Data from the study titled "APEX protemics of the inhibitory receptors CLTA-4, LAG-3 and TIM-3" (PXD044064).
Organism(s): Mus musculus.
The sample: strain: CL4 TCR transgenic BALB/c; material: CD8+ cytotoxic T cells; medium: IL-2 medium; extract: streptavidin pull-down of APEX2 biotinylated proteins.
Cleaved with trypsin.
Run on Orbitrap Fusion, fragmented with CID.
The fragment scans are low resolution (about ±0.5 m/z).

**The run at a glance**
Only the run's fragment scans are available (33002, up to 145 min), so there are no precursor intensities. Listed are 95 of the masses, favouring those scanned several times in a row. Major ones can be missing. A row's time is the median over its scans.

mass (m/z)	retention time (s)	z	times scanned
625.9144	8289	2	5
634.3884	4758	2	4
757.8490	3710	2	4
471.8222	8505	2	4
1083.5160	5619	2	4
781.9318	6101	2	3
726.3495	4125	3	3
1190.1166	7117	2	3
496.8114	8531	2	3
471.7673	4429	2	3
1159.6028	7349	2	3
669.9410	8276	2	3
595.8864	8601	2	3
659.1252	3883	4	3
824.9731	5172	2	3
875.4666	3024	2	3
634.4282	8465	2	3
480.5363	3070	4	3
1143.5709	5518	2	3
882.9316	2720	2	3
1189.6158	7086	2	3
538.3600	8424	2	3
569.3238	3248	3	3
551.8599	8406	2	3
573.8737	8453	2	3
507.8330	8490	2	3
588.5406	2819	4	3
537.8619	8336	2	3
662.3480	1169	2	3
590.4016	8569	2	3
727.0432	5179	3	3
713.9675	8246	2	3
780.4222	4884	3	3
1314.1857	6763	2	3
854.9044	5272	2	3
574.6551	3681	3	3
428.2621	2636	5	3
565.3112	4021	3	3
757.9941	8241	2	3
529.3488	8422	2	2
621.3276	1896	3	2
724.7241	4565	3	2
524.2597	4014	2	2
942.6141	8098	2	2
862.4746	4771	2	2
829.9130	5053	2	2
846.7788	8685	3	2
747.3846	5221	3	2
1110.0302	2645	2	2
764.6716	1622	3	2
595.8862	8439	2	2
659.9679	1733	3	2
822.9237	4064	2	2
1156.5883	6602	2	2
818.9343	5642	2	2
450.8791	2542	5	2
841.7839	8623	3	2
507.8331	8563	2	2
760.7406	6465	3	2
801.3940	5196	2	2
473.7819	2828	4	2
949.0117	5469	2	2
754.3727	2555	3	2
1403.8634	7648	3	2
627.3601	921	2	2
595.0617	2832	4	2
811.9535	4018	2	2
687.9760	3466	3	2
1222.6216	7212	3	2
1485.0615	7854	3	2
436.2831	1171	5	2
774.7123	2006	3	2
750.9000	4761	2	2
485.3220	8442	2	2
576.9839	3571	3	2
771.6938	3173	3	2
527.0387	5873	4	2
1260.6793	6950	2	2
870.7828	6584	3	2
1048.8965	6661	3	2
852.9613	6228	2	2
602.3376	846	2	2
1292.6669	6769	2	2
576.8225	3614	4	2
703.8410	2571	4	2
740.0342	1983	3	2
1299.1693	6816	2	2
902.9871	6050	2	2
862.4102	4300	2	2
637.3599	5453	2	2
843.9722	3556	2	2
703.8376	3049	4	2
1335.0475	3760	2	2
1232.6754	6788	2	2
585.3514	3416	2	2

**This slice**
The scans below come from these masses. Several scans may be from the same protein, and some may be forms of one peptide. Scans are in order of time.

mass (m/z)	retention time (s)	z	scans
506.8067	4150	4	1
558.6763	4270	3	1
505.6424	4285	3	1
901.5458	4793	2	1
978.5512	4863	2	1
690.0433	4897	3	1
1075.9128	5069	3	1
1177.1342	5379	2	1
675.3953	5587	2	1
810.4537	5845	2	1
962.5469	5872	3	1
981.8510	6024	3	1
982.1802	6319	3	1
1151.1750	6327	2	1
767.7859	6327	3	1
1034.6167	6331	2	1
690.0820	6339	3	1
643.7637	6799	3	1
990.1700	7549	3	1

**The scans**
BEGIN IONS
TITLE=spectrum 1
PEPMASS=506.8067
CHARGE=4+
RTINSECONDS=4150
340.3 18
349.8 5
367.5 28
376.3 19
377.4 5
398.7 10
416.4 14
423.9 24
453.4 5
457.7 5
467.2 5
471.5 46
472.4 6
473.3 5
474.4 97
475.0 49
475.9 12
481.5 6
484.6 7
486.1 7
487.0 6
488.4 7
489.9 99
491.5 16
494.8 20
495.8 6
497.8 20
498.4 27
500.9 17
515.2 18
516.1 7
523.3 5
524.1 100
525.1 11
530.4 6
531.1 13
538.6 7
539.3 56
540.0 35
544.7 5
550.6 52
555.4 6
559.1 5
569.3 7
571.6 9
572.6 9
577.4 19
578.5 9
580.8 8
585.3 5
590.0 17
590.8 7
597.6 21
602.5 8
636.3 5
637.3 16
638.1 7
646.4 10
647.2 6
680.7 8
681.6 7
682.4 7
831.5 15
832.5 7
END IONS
Best candidate: [+229.1629]-TAAENDFVTLK[+229.1629]K[+229.1629] (very strong)
Protein: Keratin, type II cytoskeletal 2 epidermal (KRT2, P35908, Homo sapiens) (or a close relative), a common contaminant
What each peak is: [(376.3, "y1"), (367.5, "y2^2+"), (423.9, "y3^2+"), (474.4, "y4^2+"), (524.1, "y5^2+"), (597.6, "y6^2+"), (602.5, "b4"), (831.5, "b6"), (416.4, "b6^2+"), (489.9, "b7^2+"), (539.3, "b8^2+"), (590.0, "b9^2+"), (637.3, "b10-H2O^2+"), (377.4, "y1 isotope"), (832.5, "b6 isotope")]

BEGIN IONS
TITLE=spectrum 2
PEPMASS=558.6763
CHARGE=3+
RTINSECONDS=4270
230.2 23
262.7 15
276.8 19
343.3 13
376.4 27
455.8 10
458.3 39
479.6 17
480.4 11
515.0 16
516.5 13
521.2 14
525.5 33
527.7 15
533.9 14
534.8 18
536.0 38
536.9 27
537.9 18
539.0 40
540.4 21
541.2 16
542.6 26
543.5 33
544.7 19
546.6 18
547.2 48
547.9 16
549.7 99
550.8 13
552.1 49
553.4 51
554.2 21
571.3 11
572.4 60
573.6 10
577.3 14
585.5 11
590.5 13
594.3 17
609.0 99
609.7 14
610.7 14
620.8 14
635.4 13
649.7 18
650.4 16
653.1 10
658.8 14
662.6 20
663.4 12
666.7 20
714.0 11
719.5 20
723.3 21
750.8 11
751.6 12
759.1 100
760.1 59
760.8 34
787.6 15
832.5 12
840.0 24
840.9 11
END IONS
Best candidate: [+229.1629]-LDNFINRPVK[+229.1629] (very strong)
Protein: Bifunctional ligase/repressor BirA (birA, P06709, Escherichia coli), a common contaminant
What each peak is: [(376.4, "y1"), (609.0, "y8^2+"), (666.7, "y9^2+"), (343.3, "b1"), (458.3, "b2"), (719.5, "b4"), (832.5, "b5"), (552.1, "y7^2+ or b7^2+"), (572.4, "b3 or y3")]

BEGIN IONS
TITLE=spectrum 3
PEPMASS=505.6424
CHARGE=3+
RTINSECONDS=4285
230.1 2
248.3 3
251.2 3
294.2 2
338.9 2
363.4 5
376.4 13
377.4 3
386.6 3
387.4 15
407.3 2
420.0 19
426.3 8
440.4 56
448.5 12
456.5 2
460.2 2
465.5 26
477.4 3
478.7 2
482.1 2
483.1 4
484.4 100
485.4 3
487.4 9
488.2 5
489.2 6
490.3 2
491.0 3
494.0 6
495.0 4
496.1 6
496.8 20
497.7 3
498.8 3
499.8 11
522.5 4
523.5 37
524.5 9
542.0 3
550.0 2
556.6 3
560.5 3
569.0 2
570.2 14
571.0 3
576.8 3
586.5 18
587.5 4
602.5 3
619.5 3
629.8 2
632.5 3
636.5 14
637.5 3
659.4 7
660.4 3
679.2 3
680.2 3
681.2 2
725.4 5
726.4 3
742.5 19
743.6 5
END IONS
Best candidate: [+229.1629]-LQDGVHIFK[+229.1629] (very strong)
Protein: Probable U3 small nucleolar RNA-associated protein 11 (Utp11, Q9CZJ1)
What each peak is: [(376.4, "y1"), (523.5, "y2"), (636.5, "y3"), (387.4, "y4^2+"), (465.5, "y6^2+"), (586.5, "b3"), (742.5, "b5"), (440.4, "b6^2+"), (496.8, "b7^2+"), (499.8, "p-H2O^3+"), (377.4, "y1 isotope"), (524.5, "y2 isotope"), (587.5, "b3 isotope"), (637.5, "y3 isotope"), (743.6, "b5 isotope")]

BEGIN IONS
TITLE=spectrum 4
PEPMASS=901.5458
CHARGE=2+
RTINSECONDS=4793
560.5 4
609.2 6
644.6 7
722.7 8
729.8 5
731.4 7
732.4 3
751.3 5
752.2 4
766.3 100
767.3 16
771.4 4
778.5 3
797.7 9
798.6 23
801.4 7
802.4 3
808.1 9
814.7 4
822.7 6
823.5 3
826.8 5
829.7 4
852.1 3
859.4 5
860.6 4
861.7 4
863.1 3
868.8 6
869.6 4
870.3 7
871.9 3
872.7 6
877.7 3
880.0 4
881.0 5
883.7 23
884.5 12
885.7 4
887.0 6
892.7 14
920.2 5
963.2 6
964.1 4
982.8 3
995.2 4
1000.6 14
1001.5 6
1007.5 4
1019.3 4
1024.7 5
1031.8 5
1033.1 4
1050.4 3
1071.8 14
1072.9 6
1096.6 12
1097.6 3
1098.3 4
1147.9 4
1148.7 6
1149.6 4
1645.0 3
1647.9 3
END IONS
Best candidate: [+229.1629]-EIK[+229.1629]IEISELNR (strong)
Protein: Keratin, type II cytoskeletal 2 epidermal (KRT2, P35908, Homo sapiens) (or a close relative), a common contaminant
What each peak is: [(731.4, "y6"), (722.7, "y10^2+"), (829.7, "b3"), (1071.8, "b5"), (892.7, "p-H2O^2+"), (732.4, "y6 isotope"), (1072.9, "b5 isotope")]

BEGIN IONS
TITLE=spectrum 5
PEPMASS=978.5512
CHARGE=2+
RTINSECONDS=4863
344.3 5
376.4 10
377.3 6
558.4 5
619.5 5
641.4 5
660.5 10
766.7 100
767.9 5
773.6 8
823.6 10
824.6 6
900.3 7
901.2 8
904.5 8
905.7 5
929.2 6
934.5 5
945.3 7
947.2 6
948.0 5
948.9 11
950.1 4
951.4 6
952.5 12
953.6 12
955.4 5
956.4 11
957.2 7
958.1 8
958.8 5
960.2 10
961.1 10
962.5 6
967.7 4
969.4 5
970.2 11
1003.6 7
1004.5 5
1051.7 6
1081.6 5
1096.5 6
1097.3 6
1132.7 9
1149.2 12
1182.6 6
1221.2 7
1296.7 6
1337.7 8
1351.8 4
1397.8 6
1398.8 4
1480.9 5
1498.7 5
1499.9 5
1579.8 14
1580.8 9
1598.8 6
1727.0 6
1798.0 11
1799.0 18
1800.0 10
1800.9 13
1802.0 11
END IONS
Best candidate: no peptide assigned

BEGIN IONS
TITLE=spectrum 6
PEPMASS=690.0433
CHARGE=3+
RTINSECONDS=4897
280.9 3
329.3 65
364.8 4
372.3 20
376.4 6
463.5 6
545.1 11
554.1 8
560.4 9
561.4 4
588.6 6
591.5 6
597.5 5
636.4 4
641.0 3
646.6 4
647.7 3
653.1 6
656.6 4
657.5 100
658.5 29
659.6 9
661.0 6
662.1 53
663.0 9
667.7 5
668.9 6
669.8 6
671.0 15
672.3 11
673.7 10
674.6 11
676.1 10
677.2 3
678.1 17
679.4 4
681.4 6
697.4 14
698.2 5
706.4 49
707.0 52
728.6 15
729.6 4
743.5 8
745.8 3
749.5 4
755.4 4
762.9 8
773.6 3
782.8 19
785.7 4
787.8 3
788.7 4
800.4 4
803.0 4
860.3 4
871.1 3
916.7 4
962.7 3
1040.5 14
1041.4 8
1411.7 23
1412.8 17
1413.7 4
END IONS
Best candidate: [+229.1629]-AAPGSGTSTFSFAPPSK[+229.1629] (very strong)
Protein: Nuclear pore complex protein Nup214 (Nup214, Q80U93)
What each peak is: [(376.4, "y1"), (463.5, "y2"), (560.4, "y3"), (280.9, "y3^2+"), (657.5, "y4"), (329.3, "y4^2+"), (364.8, "y5^2+"), (962.7, "y7"), (372.3, "b2"), (554.1, "b10^2+"), (671.0, "b12^2+"), (1411.7, "b13"), (706.4, "b13^2+"), (545.1, "b10-H2O^2+"), (662.1, "b12-H2O^2+"), (697.4, "b13-H2O^2+"), (743.5, "a7"), (728.6, "y5 or y12^2+"), (561.4, "y3 isotope"), (658.5, "y4 isotope"), (1412.8, "b13 isotope")]

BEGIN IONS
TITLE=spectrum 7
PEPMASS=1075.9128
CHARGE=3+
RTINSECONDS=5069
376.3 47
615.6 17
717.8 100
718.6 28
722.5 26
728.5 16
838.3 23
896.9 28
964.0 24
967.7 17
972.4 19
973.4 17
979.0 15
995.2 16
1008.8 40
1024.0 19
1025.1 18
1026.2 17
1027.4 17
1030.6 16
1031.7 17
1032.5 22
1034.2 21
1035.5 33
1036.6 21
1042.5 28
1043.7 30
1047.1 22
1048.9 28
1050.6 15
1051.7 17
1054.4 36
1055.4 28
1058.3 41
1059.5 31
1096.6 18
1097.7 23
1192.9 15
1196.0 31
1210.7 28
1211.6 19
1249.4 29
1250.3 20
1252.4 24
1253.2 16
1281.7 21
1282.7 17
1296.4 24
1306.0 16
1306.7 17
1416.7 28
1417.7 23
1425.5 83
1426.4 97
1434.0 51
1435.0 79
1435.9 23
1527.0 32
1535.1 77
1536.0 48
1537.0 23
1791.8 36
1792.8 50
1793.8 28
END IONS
Best candidate: [+229.1629]-QGSLINSFK[+229.1629]PSGPTAASC[+57.0215]QLSSGDK[+229.1629] via the M+1 peak (weak) or [+229.1629]-QGSLIN[+0.9840]SFK[+229.1629]PSGPTAASC[+57.0215]QLSSGDK[+229.1629] (very weak) or [+229.1629]-QGSLINSFK[+229.1629]PSGPTAASC[+57.0215]Q[+0.9840]LSSGDK[+229.1629] (very weak)
Protein: Nuclear pore complex protein Nup214 (Nup214, Q80U93), if the peptide is right
What each peak is for the leading candidate: [(376.3, "y1"), (722.5, "y5"), (1210.7, "y9"), (1281.7, "y10"), (1791.8, "y16"), (896.9, "y16^2+"), (1249.4, "y20^2+"), (1306.0, "y21^2+"), (615.6, "b4"), (728.5, "b5"), (1434.0, "b9"), (838.3, "b12^2+"), (972.4, "b15^2+"), (1051.7, "b17^2+"), (1196.0, "b19^2+"), (1252.4, "b20^2+"), (1425.5, "b24^2+"), (1211.6, "y9 isotope"), (1282.7, "y10 isotope")]

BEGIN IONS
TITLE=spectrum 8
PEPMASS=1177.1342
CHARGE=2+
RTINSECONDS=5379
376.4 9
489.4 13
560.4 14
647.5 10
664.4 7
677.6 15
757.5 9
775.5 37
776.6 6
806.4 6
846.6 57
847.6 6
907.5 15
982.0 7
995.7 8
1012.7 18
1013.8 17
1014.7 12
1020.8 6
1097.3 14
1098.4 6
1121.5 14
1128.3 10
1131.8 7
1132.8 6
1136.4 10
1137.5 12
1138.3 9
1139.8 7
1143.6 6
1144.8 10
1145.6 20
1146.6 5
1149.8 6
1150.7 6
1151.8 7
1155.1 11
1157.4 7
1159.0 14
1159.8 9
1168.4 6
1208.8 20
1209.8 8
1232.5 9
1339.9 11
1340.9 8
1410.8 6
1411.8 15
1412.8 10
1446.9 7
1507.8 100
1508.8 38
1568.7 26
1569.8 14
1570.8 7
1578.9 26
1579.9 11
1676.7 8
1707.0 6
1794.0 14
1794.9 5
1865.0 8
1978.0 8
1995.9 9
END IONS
Best candidate: [+229.1629]-QMASQAPAMSTLTESTLK[+229.1629] (very strong)
Protein: Nuclear pore complex protein Nup214 (Nup214, Q80U93)
What each peak is: [(376.4, "y1"), (677.6, "y4"), (806.4, "y5"), (907.5, "y6"), (1020.8, "y7"), (1208.8, "y9"), (1339.9, "y10"), (1410.8, "y11"), (1507.8, "y12"), (1578.9, "y13"), (1707.0, "y14"), (1794.0, "y15"), (560.4, "b3"), (647.5, "b4"), (775.5, "b5"), (846.6, "b6"), (1145.6, "b9"), (1446.9, "b12"), (1978.0, "b17"), (757.5, "b5-H2O"), (489.4, "b2 or y2"), (1168.4, "p-H2O^2+"), (776.6, "b5 isotope"), (847.6, "b6 isotope"), (1146.6, "b9 isotope"), (1209.8, "y9 isotope"), (1340.9, "y10 isotope"), (1508.8, "y12 isotope"), (1579.9, "y13 isotope"), (1794.9, "y15 isotope")]

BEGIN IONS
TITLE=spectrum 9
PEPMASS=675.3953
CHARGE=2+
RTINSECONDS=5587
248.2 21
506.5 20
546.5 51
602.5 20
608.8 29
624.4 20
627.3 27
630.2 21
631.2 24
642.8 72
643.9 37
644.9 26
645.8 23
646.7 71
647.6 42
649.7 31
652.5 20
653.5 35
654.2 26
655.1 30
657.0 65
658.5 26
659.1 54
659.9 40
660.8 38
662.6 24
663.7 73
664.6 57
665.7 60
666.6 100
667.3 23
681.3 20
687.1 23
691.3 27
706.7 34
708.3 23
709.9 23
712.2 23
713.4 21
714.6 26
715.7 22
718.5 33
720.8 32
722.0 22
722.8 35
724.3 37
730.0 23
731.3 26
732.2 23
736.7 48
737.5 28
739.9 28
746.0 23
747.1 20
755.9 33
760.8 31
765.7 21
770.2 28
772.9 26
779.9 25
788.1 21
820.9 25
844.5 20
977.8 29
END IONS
Best candidate: [+229.1629]-LYAMGLVPTR (strong)
Protein: U3 small nucleolar ribonucleoprotein protein IMP3 (Imp3, Q921Y2)
What each peak is: [(844.5, "y8"), (506.5, "b2"), (708.3, "b4"), (624.4, "y6-H2O"), (666.6, "p-H2O^2+")]

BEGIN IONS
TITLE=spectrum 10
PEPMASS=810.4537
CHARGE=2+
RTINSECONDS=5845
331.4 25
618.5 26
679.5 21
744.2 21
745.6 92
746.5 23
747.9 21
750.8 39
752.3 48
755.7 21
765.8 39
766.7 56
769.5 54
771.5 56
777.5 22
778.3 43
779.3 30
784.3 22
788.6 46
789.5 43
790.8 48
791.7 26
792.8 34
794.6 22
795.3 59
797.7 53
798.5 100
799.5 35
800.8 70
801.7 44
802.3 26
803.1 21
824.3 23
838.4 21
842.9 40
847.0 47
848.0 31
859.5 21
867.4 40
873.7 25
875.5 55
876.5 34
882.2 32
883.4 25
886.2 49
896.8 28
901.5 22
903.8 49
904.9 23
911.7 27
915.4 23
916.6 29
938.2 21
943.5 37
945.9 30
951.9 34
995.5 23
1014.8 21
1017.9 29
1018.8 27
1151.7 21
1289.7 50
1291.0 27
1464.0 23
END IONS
Best candidate: [+229.1629]-TWTAADTAALITR (strong)
Protein: H-2 class I histocompatibility antigen, K-D alpha chain (H2-K1, P01902)
What each peak is: [(745.6, "y7"), (1289.7, "y12"), (331.4, "b1"), (618.5, "b3"), (875.5, "b6"), (746.5, "y7 isotope"), (876.5, "b6 isotope")]

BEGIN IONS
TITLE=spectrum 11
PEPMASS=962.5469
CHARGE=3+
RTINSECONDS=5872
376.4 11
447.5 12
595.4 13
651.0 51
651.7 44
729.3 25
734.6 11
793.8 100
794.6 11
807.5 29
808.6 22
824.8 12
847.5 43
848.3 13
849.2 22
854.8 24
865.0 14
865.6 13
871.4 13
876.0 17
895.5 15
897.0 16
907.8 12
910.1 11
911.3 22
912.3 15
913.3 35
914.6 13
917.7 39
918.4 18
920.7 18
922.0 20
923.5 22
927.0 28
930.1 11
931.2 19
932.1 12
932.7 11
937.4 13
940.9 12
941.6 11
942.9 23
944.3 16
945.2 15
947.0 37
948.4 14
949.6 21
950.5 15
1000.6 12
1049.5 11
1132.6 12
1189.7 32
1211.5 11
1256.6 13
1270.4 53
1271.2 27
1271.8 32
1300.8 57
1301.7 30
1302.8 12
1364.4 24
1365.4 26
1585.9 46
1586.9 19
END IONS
Best candidate: [+229.1629]-K[+229.1629]DWTEAPGLEPPATSLSTVAK[+229.1629] (strong)
Protein: Rho GTPase-activating protein 45 (Arhgap45, Q3TBD2)
What each peak is: [(376.4, "y1"), (447.5, "y2"), (734.6, "y5"), (847.5, "y6"), (1300.8, "y11"), (651.0, "y11^2+"), (849.2, "y15^2+"), (1189.7, "b6"), (595.4, "b6^2+"), (729.3, "b9^2+"), (1585.9, "b10"), (793.8, "b10^2+"), (848.3, "y6 isotope"), (1301.7, "y11 isotope"), (1586.9, "b10 isotope")]

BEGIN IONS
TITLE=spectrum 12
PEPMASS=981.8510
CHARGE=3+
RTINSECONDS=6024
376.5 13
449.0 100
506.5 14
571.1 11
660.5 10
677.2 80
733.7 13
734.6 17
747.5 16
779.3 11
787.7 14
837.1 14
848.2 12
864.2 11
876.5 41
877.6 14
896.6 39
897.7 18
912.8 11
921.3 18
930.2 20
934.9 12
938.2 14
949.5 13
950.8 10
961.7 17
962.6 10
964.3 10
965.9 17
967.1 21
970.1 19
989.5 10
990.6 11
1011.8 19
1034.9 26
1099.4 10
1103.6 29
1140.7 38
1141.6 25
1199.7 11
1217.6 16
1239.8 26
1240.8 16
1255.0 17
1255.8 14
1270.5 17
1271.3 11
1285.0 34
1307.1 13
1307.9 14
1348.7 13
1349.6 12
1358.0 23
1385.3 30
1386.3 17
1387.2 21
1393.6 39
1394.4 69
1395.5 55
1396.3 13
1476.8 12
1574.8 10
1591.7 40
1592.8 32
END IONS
Best candidate: [+229.1629]-TSQNSELNNMQDLVEDYK[+229.1629]K[+229.1629] (very strong)
Protein: Keratin, type II cytoskeletal 2 epidermal (KRT2, P35908, Homo sapiens) (or a close relative), a common contaminant
What each peak is: [(376.5, "y1"), (733.7, "y2"), (896.6, "y3"), (449.0, "y3^2+"), (1011.8, "y4"), (506.5, "y4^2+"), (1140.7, "y5"), (571.1, "y5^2+"), (1239.8, "y6"), (677.2, "y7^2+"), (734.6, "y8^2+"), (864.2, "y10^2+"), (921.3, "y11^2+"), (1034.9, "y13^2+"), (1099.4, "y14^2+"), (1199.7, "y16^2+"), (1307.1, "y18^2+"), (660.5, "b4"), (747.5, "b5"), (876.5, "b6"), (989.5, "b7"), (1103.6, "b8"), (1217.6, "b9"), (1348.7, "b10"), (1476.8, "b11"), (1591.7, "b12"), (967.1, "b15^2+"), (1285.0, "b18^2+"), (1574.8, "b12-NH3"), (877.6, "b6 isotope"), (897.7, "y3 isotope"), (1141.6, "y5 isotope"), (1240.8, "y6 isotope"), (1349.6, "b10 isotope"), (1592.8, "b12 isotope")]

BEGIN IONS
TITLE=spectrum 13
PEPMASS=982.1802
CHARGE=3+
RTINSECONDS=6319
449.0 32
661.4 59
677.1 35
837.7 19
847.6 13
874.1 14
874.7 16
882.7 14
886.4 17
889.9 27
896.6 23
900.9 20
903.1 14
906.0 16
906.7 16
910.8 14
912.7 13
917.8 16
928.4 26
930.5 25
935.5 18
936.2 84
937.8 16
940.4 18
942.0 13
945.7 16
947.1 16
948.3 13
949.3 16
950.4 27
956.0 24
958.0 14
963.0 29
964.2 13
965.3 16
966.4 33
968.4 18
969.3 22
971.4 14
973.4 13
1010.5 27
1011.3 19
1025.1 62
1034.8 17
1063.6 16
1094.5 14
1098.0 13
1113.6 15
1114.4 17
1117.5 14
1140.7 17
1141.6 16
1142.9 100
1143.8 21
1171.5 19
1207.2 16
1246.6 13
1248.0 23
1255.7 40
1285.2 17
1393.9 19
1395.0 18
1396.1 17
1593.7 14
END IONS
Best candidate: [+229.1629]-TSQN[+0.9840]SELNNMQDLVEDYK[+229.1629]K[+229.1629] (very weak)
Protein: Keratin, type II cytoskeletal 2 epidermal (KRT2, P35908, Homo sapiens) (or a close relative), a common contaminant, if the peptide is right
What each peak is: [(896.6, "y3"), (449.0, "y3^2+"), (1140.7, "y5"), (677.1, "y7^2+"), (1034.8, "y13^2+"), (1142.9, "y15^2+"), (661.4, "b4"), (903.1, "b14^2+"), (1025.1, "b16^2+"), (1285.2, "b18^2+"), (973.4, "b7-NH3"), (1141.6, "y5 isotope")]

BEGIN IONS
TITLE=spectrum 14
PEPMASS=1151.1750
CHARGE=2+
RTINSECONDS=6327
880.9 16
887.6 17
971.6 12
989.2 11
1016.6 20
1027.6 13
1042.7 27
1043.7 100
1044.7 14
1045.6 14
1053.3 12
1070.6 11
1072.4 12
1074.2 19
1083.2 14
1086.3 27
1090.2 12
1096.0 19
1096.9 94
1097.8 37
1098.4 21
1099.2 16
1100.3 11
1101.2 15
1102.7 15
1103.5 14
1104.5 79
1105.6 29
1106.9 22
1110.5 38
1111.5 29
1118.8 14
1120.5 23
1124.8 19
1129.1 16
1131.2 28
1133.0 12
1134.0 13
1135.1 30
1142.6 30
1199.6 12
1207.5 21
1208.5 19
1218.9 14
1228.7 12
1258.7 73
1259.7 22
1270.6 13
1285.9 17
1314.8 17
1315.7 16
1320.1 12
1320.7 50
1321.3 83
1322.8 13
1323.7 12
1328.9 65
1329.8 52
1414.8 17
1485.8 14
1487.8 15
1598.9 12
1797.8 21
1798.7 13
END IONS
Best candidate: [+229.1629]-NK[+229.1629]LNDLEEALQQAK[+229.1629] (strong)
Protein: Keratin, type II cytoskeletal 2 epidermal (KRT2, P35908, Homo sapiens) (or a close relative), a common contaminant
What each peak is: [(887.6, "y6"), (1016.6, "y7"), (1258.7, "y9"), (1487.8, "y11"), (1043.7, "b5"), (1285.9, "b7"), (1414.8, "b8"), (1485.8, "b9"), (1598.9, "b10"), (1044.7, "b5 isotope"), (1259.7, "y9 isotope")]

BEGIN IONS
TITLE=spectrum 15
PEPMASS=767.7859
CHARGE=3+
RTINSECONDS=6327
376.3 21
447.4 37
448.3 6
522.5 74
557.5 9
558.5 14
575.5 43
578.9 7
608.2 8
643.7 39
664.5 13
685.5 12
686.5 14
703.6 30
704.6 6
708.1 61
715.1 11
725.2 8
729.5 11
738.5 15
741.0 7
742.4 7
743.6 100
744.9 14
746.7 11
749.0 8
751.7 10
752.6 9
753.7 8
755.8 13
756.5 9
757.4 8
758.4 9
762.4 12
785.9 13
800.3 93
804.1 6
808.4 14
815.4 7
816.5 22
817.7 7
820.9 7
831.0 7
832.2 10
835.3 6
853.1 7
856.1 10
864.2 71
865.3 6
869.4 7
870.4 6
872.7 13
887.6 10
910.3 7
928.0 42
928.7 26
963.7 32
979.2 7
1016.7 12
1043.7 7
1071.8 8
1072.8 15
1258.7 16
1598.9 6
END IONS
The same neutral mass as scan 14, in a different charge state and at about the same time. Recurring here: that scan's b5, b10, y6, y7 and y9.
Best candidate: [+229.1629]-NK[+229.1629]LNDLEEALQQAK[+229.1629] (very strong)
Protein: Keratin, type II cytoskeletal 2 epidermal (KRT2, P35908, Homo sapiens) (or a close relative), a common contaminant
What each peak is: [(376.3, "y1"), (447.4, "y2"), (575.5, "y3"), (703.6, "y4"), (816.5, "y5"), (887.6, "y6"), (1016.7, "y7"), (1258.7, "y9"), (928.7, "b4"), (1043.7, "b5"), (522.5, "b5^2+"), (578.9, "b6^2+"), (643.7, "b7^2+"), (708.1, "b8^2+"), (743.6, "b9^2+"), (1598.9, "b10"), (800.3, "b10^2+"), (864.2, "b11^2+"), (928.0, "b12^2+"), (963.7, "b13^2+"), (557.5, "y3-H2O"), (558.5, "y3-NH3"), (685.5, "y4-H2O"), (686.5, "y4-NH3"), (448.3, "y2 isotope"), (704.6, "y4 isotope")]

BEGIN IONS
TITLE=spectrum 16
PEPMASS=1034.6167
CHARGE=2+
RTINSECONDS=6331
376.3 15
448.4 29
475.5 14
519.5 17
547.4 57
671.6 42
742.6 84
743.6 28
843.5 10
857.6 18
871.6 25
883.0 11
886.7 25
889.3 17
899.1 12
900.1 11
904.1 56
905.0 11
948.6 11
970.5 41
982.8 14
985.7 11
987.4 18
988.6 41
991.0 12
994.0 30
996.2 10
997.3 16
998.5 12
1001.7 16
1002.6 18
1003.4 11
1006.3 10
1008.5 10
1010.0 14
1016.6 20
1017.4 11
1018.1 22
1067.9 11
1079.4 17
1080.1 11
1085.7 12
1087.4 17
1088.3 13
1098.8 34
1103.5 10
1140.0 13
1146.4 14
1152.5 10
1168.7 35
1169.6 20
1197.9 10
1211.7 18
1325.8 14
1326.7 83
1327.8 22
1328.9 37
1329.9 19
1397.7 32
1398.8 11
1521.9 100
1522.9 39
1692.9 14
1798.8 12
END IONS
Best candidate: [+229.1629]-SMVPVQVQLDAPVVK[+229.1629] (very strong)
Protein: Regulator of chromosome condensation (Rcc1, Q8VE37)
What each peak is: [(376.3, "y1"), (475.5, "y2"), (671.6, "y4"), (742.6, "y5"), (857.6, "y6"), (1098.8, "y8"), (1197.9, "y9"), (1325.8, "y10"), (1521.9, "y12"), (448.4, "b2"), (547.4, "b3"), (871.6, "b6"), (1211.7, "b9"), (1326.7, "b10"), (1397.7, "b11"), (1692.9, "b14"), (519.5, "a3"), (843.5, "a6"), (970.5, "y7 or b7"), (1327.8, "b10 isotope"), (1398.8, "b11 isotope"), (1522.9, "y12 isotope")]

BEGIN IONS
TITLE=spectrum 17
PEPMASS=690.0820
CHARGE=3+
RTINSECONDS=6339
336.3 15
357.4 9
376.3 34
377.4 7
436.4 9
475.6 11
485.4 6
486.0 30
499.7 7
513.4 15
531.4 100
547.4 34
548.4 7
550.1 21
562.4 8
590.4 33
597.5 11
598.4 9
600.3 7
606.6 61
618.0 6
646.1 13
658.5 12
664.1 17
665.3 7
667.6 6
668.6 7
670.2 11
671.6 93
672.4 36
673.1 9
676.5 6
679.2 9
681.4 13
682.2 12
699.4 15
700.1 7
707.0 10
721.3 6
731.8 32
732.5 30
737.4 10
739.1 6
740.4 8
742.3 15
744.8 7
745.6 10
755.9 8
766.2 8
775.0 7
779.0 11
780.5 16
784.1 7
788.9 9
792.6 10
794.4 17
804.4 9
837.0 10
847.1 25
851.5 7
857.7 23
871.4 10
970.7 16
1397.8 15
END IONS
Same neutral mass as scan 16, at another charge and at about the same time. The peaks in common include scan 16's b3, b6, b11, y1, y2, y4 and y6.
Best candidate: [+229.1629]-SMVPVQVQLDAPVVK[+229.1629] (very strong)
Protein: Regulator of chromosome condensation (Rcc1, Q8VE37)
What each peak is: [(376.3, "y1"), (475.6, "y2"), (671.6, "y4"), (336.3, "y4^2+"), (857.7, "y6"), (547.4, "b3"), (871.4, "b6"), (436.4, "b6^2+"), (606.6, "b9^2+"), (664.1, "b10^2+"), (1397.8, "b11"), (699.4, "b11^2+"), (847.1, "b14^2+"), (590.4, "y9-H2O^2+"), (597.5, "b9-H2O^2+"), (739.1, "b12-H2O^2+"), (486.0, "y7^2+ or b7^2+"), (550.1, "y8^2+ or b8^2+"), (970.7, "y7 or b7"), (377.4, "y1 isotope"), (548.4, "b3 isotope"), (672.4, "y4 isotope")]

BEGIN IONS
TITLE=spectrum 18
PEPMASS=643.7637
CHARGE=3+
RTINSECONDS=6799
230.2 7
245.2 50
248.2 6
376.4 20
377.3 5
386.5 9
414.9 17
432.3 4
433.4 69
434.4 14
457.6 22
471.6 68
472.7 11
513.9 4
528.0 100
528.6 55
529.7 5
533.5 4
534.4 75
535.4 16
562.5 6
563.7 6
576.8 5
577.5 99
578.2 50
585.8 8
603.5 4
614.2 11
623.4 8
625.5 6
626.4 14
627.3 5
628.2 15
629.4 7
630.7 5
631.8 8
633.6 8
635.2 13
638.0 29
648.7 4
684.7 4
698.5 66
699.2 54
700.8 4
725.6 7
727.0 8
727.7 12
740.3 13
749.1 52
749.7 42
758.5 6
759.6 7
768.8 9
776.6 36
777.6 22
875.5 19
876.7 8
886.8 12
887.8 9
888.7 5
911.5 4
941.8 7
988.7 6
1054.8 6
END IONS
Best candidate: [+229.1629]-K[+229.1629]LAGILVELTGK[+229.1629] (very strong)
Protein: Bifunctional ligase/repressor BirA (birA, P06709, Escherichia coli), a common contaminant
What each peak is: [(376.4, "y1"), (433.4, "y2"), (534.4, "y3"), (776.6, "y5"), (875.5, "y6"), (988.7, "y7"), (386.5, "b3^2+"), (414.9, "b4^2+"), (941.8, "b5"), (471.6, "b5^2+"), (1054.8, "b6"), (528.0, "b6^2+"), (577.5, "b7^2+"), (698.5, "b9^2+"), (749.1, "b10^2+"), (758.5, "y5-H2O"), (759.6, "y5-NH3"), (740.3, "b10-H2O^2+"), (768.8, "b11-H2O^2+"), (638.0, "p-H2O^3+"), (377.3, "y1 isotope"), (434.4, "y2 isotope"), (535.4, "y3 isotope"), (876.7, "y6 isotope")]

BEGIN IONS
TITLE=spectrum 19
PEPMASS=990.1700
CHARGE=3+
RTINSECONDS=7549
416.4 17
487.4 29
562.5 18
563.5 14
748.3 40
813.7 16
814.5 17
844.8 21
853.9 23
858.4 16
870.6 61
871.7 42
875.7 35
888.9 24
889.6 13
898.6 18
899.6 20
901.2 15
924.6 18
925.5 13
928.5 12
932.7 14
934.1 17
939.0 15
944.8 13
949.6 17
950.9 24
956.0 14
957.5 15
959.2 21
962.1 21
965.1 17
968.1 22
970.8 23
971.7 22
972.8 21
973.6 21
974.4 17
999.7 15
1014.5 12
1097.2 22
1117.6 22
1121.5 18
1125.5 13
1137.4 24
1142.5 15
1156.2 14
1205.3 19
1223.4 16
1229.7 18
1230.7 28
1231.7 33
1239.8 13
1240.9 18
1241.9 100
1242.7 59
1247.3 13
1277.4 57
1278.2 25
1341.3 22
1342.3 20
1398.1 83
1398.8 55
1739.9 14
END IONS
Best candidate: [+229.1629]-YC[+57.0215]MQLAQ[+0.9840]IQEMIGSVEEQLAQLR (weak) or [+229.1629]-YC[+57.0215]MQ[+0.9840]LAQIQEMIGSVEEQLAQLR (very weak) or [+229.1629]-YC[+57.0215]MQLAQIQ[+0.9840]EMIGSVEEQLAQLR (very weak)
The peaks do not settle the modification site.
Protein: Keratin, type I cytoskeletal 14 (KRT14, P02533, Homo sapiens) (or a close relative), a common contaminant, if the peptide is right
What each peak is for the leading candidate: [(416.4, "y3"), (487.4, "y4"), (1229.7, "y11"), (1125.5, "b7"), (748.3, "b10^2+"), (1739.9, "b12"), (870.6, "b12^2+"), (1121.5, "b17^2+"), (1241.9, "b19^2+"), (1277.4, "b20^2+"), (1341.3, "b21^2+"), (1398.1, "b22^2+")]

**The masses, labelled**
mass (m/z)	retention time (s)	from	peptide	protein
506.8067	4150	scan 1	[+229.1629]-TAAENDFVTLK[+229.1629]K[+229.1629]	KRT2 of Homo sapiens (or a close relative), a contaminant
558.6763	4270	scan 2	[+229.1629]-LDNFINRPVK[+229.1629]	birA of Escherichia coli, a contaminant
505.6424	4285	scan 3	[+229.1629]-LQDGVHIFK[+229.1629]	Utp11
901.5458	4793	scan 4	[+229.1629]-EIK[+229.1629]IEISELNR	KRT2 of Homo sapiens (or a close relative), a contaminant
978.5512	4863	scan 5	unknown	-
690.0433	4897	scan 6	[+229.1629]-AAPGSGTSTFSFAPPSK[+229.1629]	Nup214
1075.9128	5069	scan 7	[+229.1629]-QGSLINSFK[+229.1629]PSGPTAASC[+57.0215]QLSSGDK[+229.1629] via the M+1 peak (only a guess)	Nup214, if the peptide is right
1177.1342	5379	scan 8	[+229.1629]-QMASQAPAMSTLTESTLK[+229.1629]	Nup214
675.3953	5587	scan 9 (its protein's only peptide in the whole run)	[+229.1629]-LYAMGLVPTR	Imp3 (rests on one peptide)
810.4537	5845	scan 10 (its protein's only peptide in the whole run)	[+229.1629]-TWTAADTAALITR	H2-K1 (rests on one peptide)
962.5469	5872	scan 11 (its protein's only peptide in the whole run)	[+229.1629]-K[+229.1629]DWTEAPGLEPPATSLSTVAK[+229.1629]	Arhgap45 (rests on one peptide)
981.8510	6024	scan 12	[+229.1629]-TSQNSELNNMQDLVEDYK[+229.1629]K[+229.1629]	KRT2 of Homo sapiens (or a close relative), a contaminant
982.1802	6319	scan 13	[+229.1629]-TSQN[+0.9840]SELNNMQDLVEDYK[+229.1629]K[+229.1629] (only a guess)	KRT2 of Homo sapiens (or a close relative), a contaminant, if the peptide is right
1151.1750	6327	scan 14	[+229.1629]-NK[+229.1629]LNDLEEALQQAK[+229.1629]	KRT2 of Homo sapiens (or a close relative), a contaminant
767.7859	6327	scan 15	[+229.1629]-NK[+229.1629]LNDLEEALQQAK[+229.1629]	KRT2 of Homo sapiens (or a close relative), a contaminant
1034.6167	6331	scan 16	[+229.1629]-SMVPVQVQLDAPVVK[+229.1629]	Rcc1
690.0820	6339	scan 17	[+229.1629]-SMVPVQVQLDAPVVK[+229.1629]	Rcc1
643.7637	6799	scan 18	[+229.1629]-K[+229.1629]LAGILVELTGK[+229.1629]	birA of Escherichia coli, a contaminant
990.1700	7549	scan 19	[+229.1629]-YC[+57.0215]MQLAQ[+0.9840]IQEMIGSVEEQLAQLR (uncertain)	KRT14 of Homo sapiens (or a close relative), a contaminant, if the peptide is right

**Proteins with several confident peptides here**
- Scans 1, 4, 12, 14 and 15: 4 peptides of Keratin, type II cytoskeletal 2 epidermal (KRT2, P35908, Homo sapiens), a common contaminant. These scans cover residues 248-266, 276-287, 391-401 and 440-453 of its 639 residues. Scan 13 may belong here too.
- Scans 2 and 18: 2 peptides of Bifunctional ligase/repressor BirA (birA, P06709, Escherichia coli), a common contaminant. These scans cover residues 183-194 and 268-277 of its 321 residues.
- Scans 6 and 8: 2 peptides of Nuclear pore complex protein Nup214 (Nup214, Q80U93). These scans cover residues 509-525 and 1106-1123 of its 2085 residues. Scan 7 may belong here too.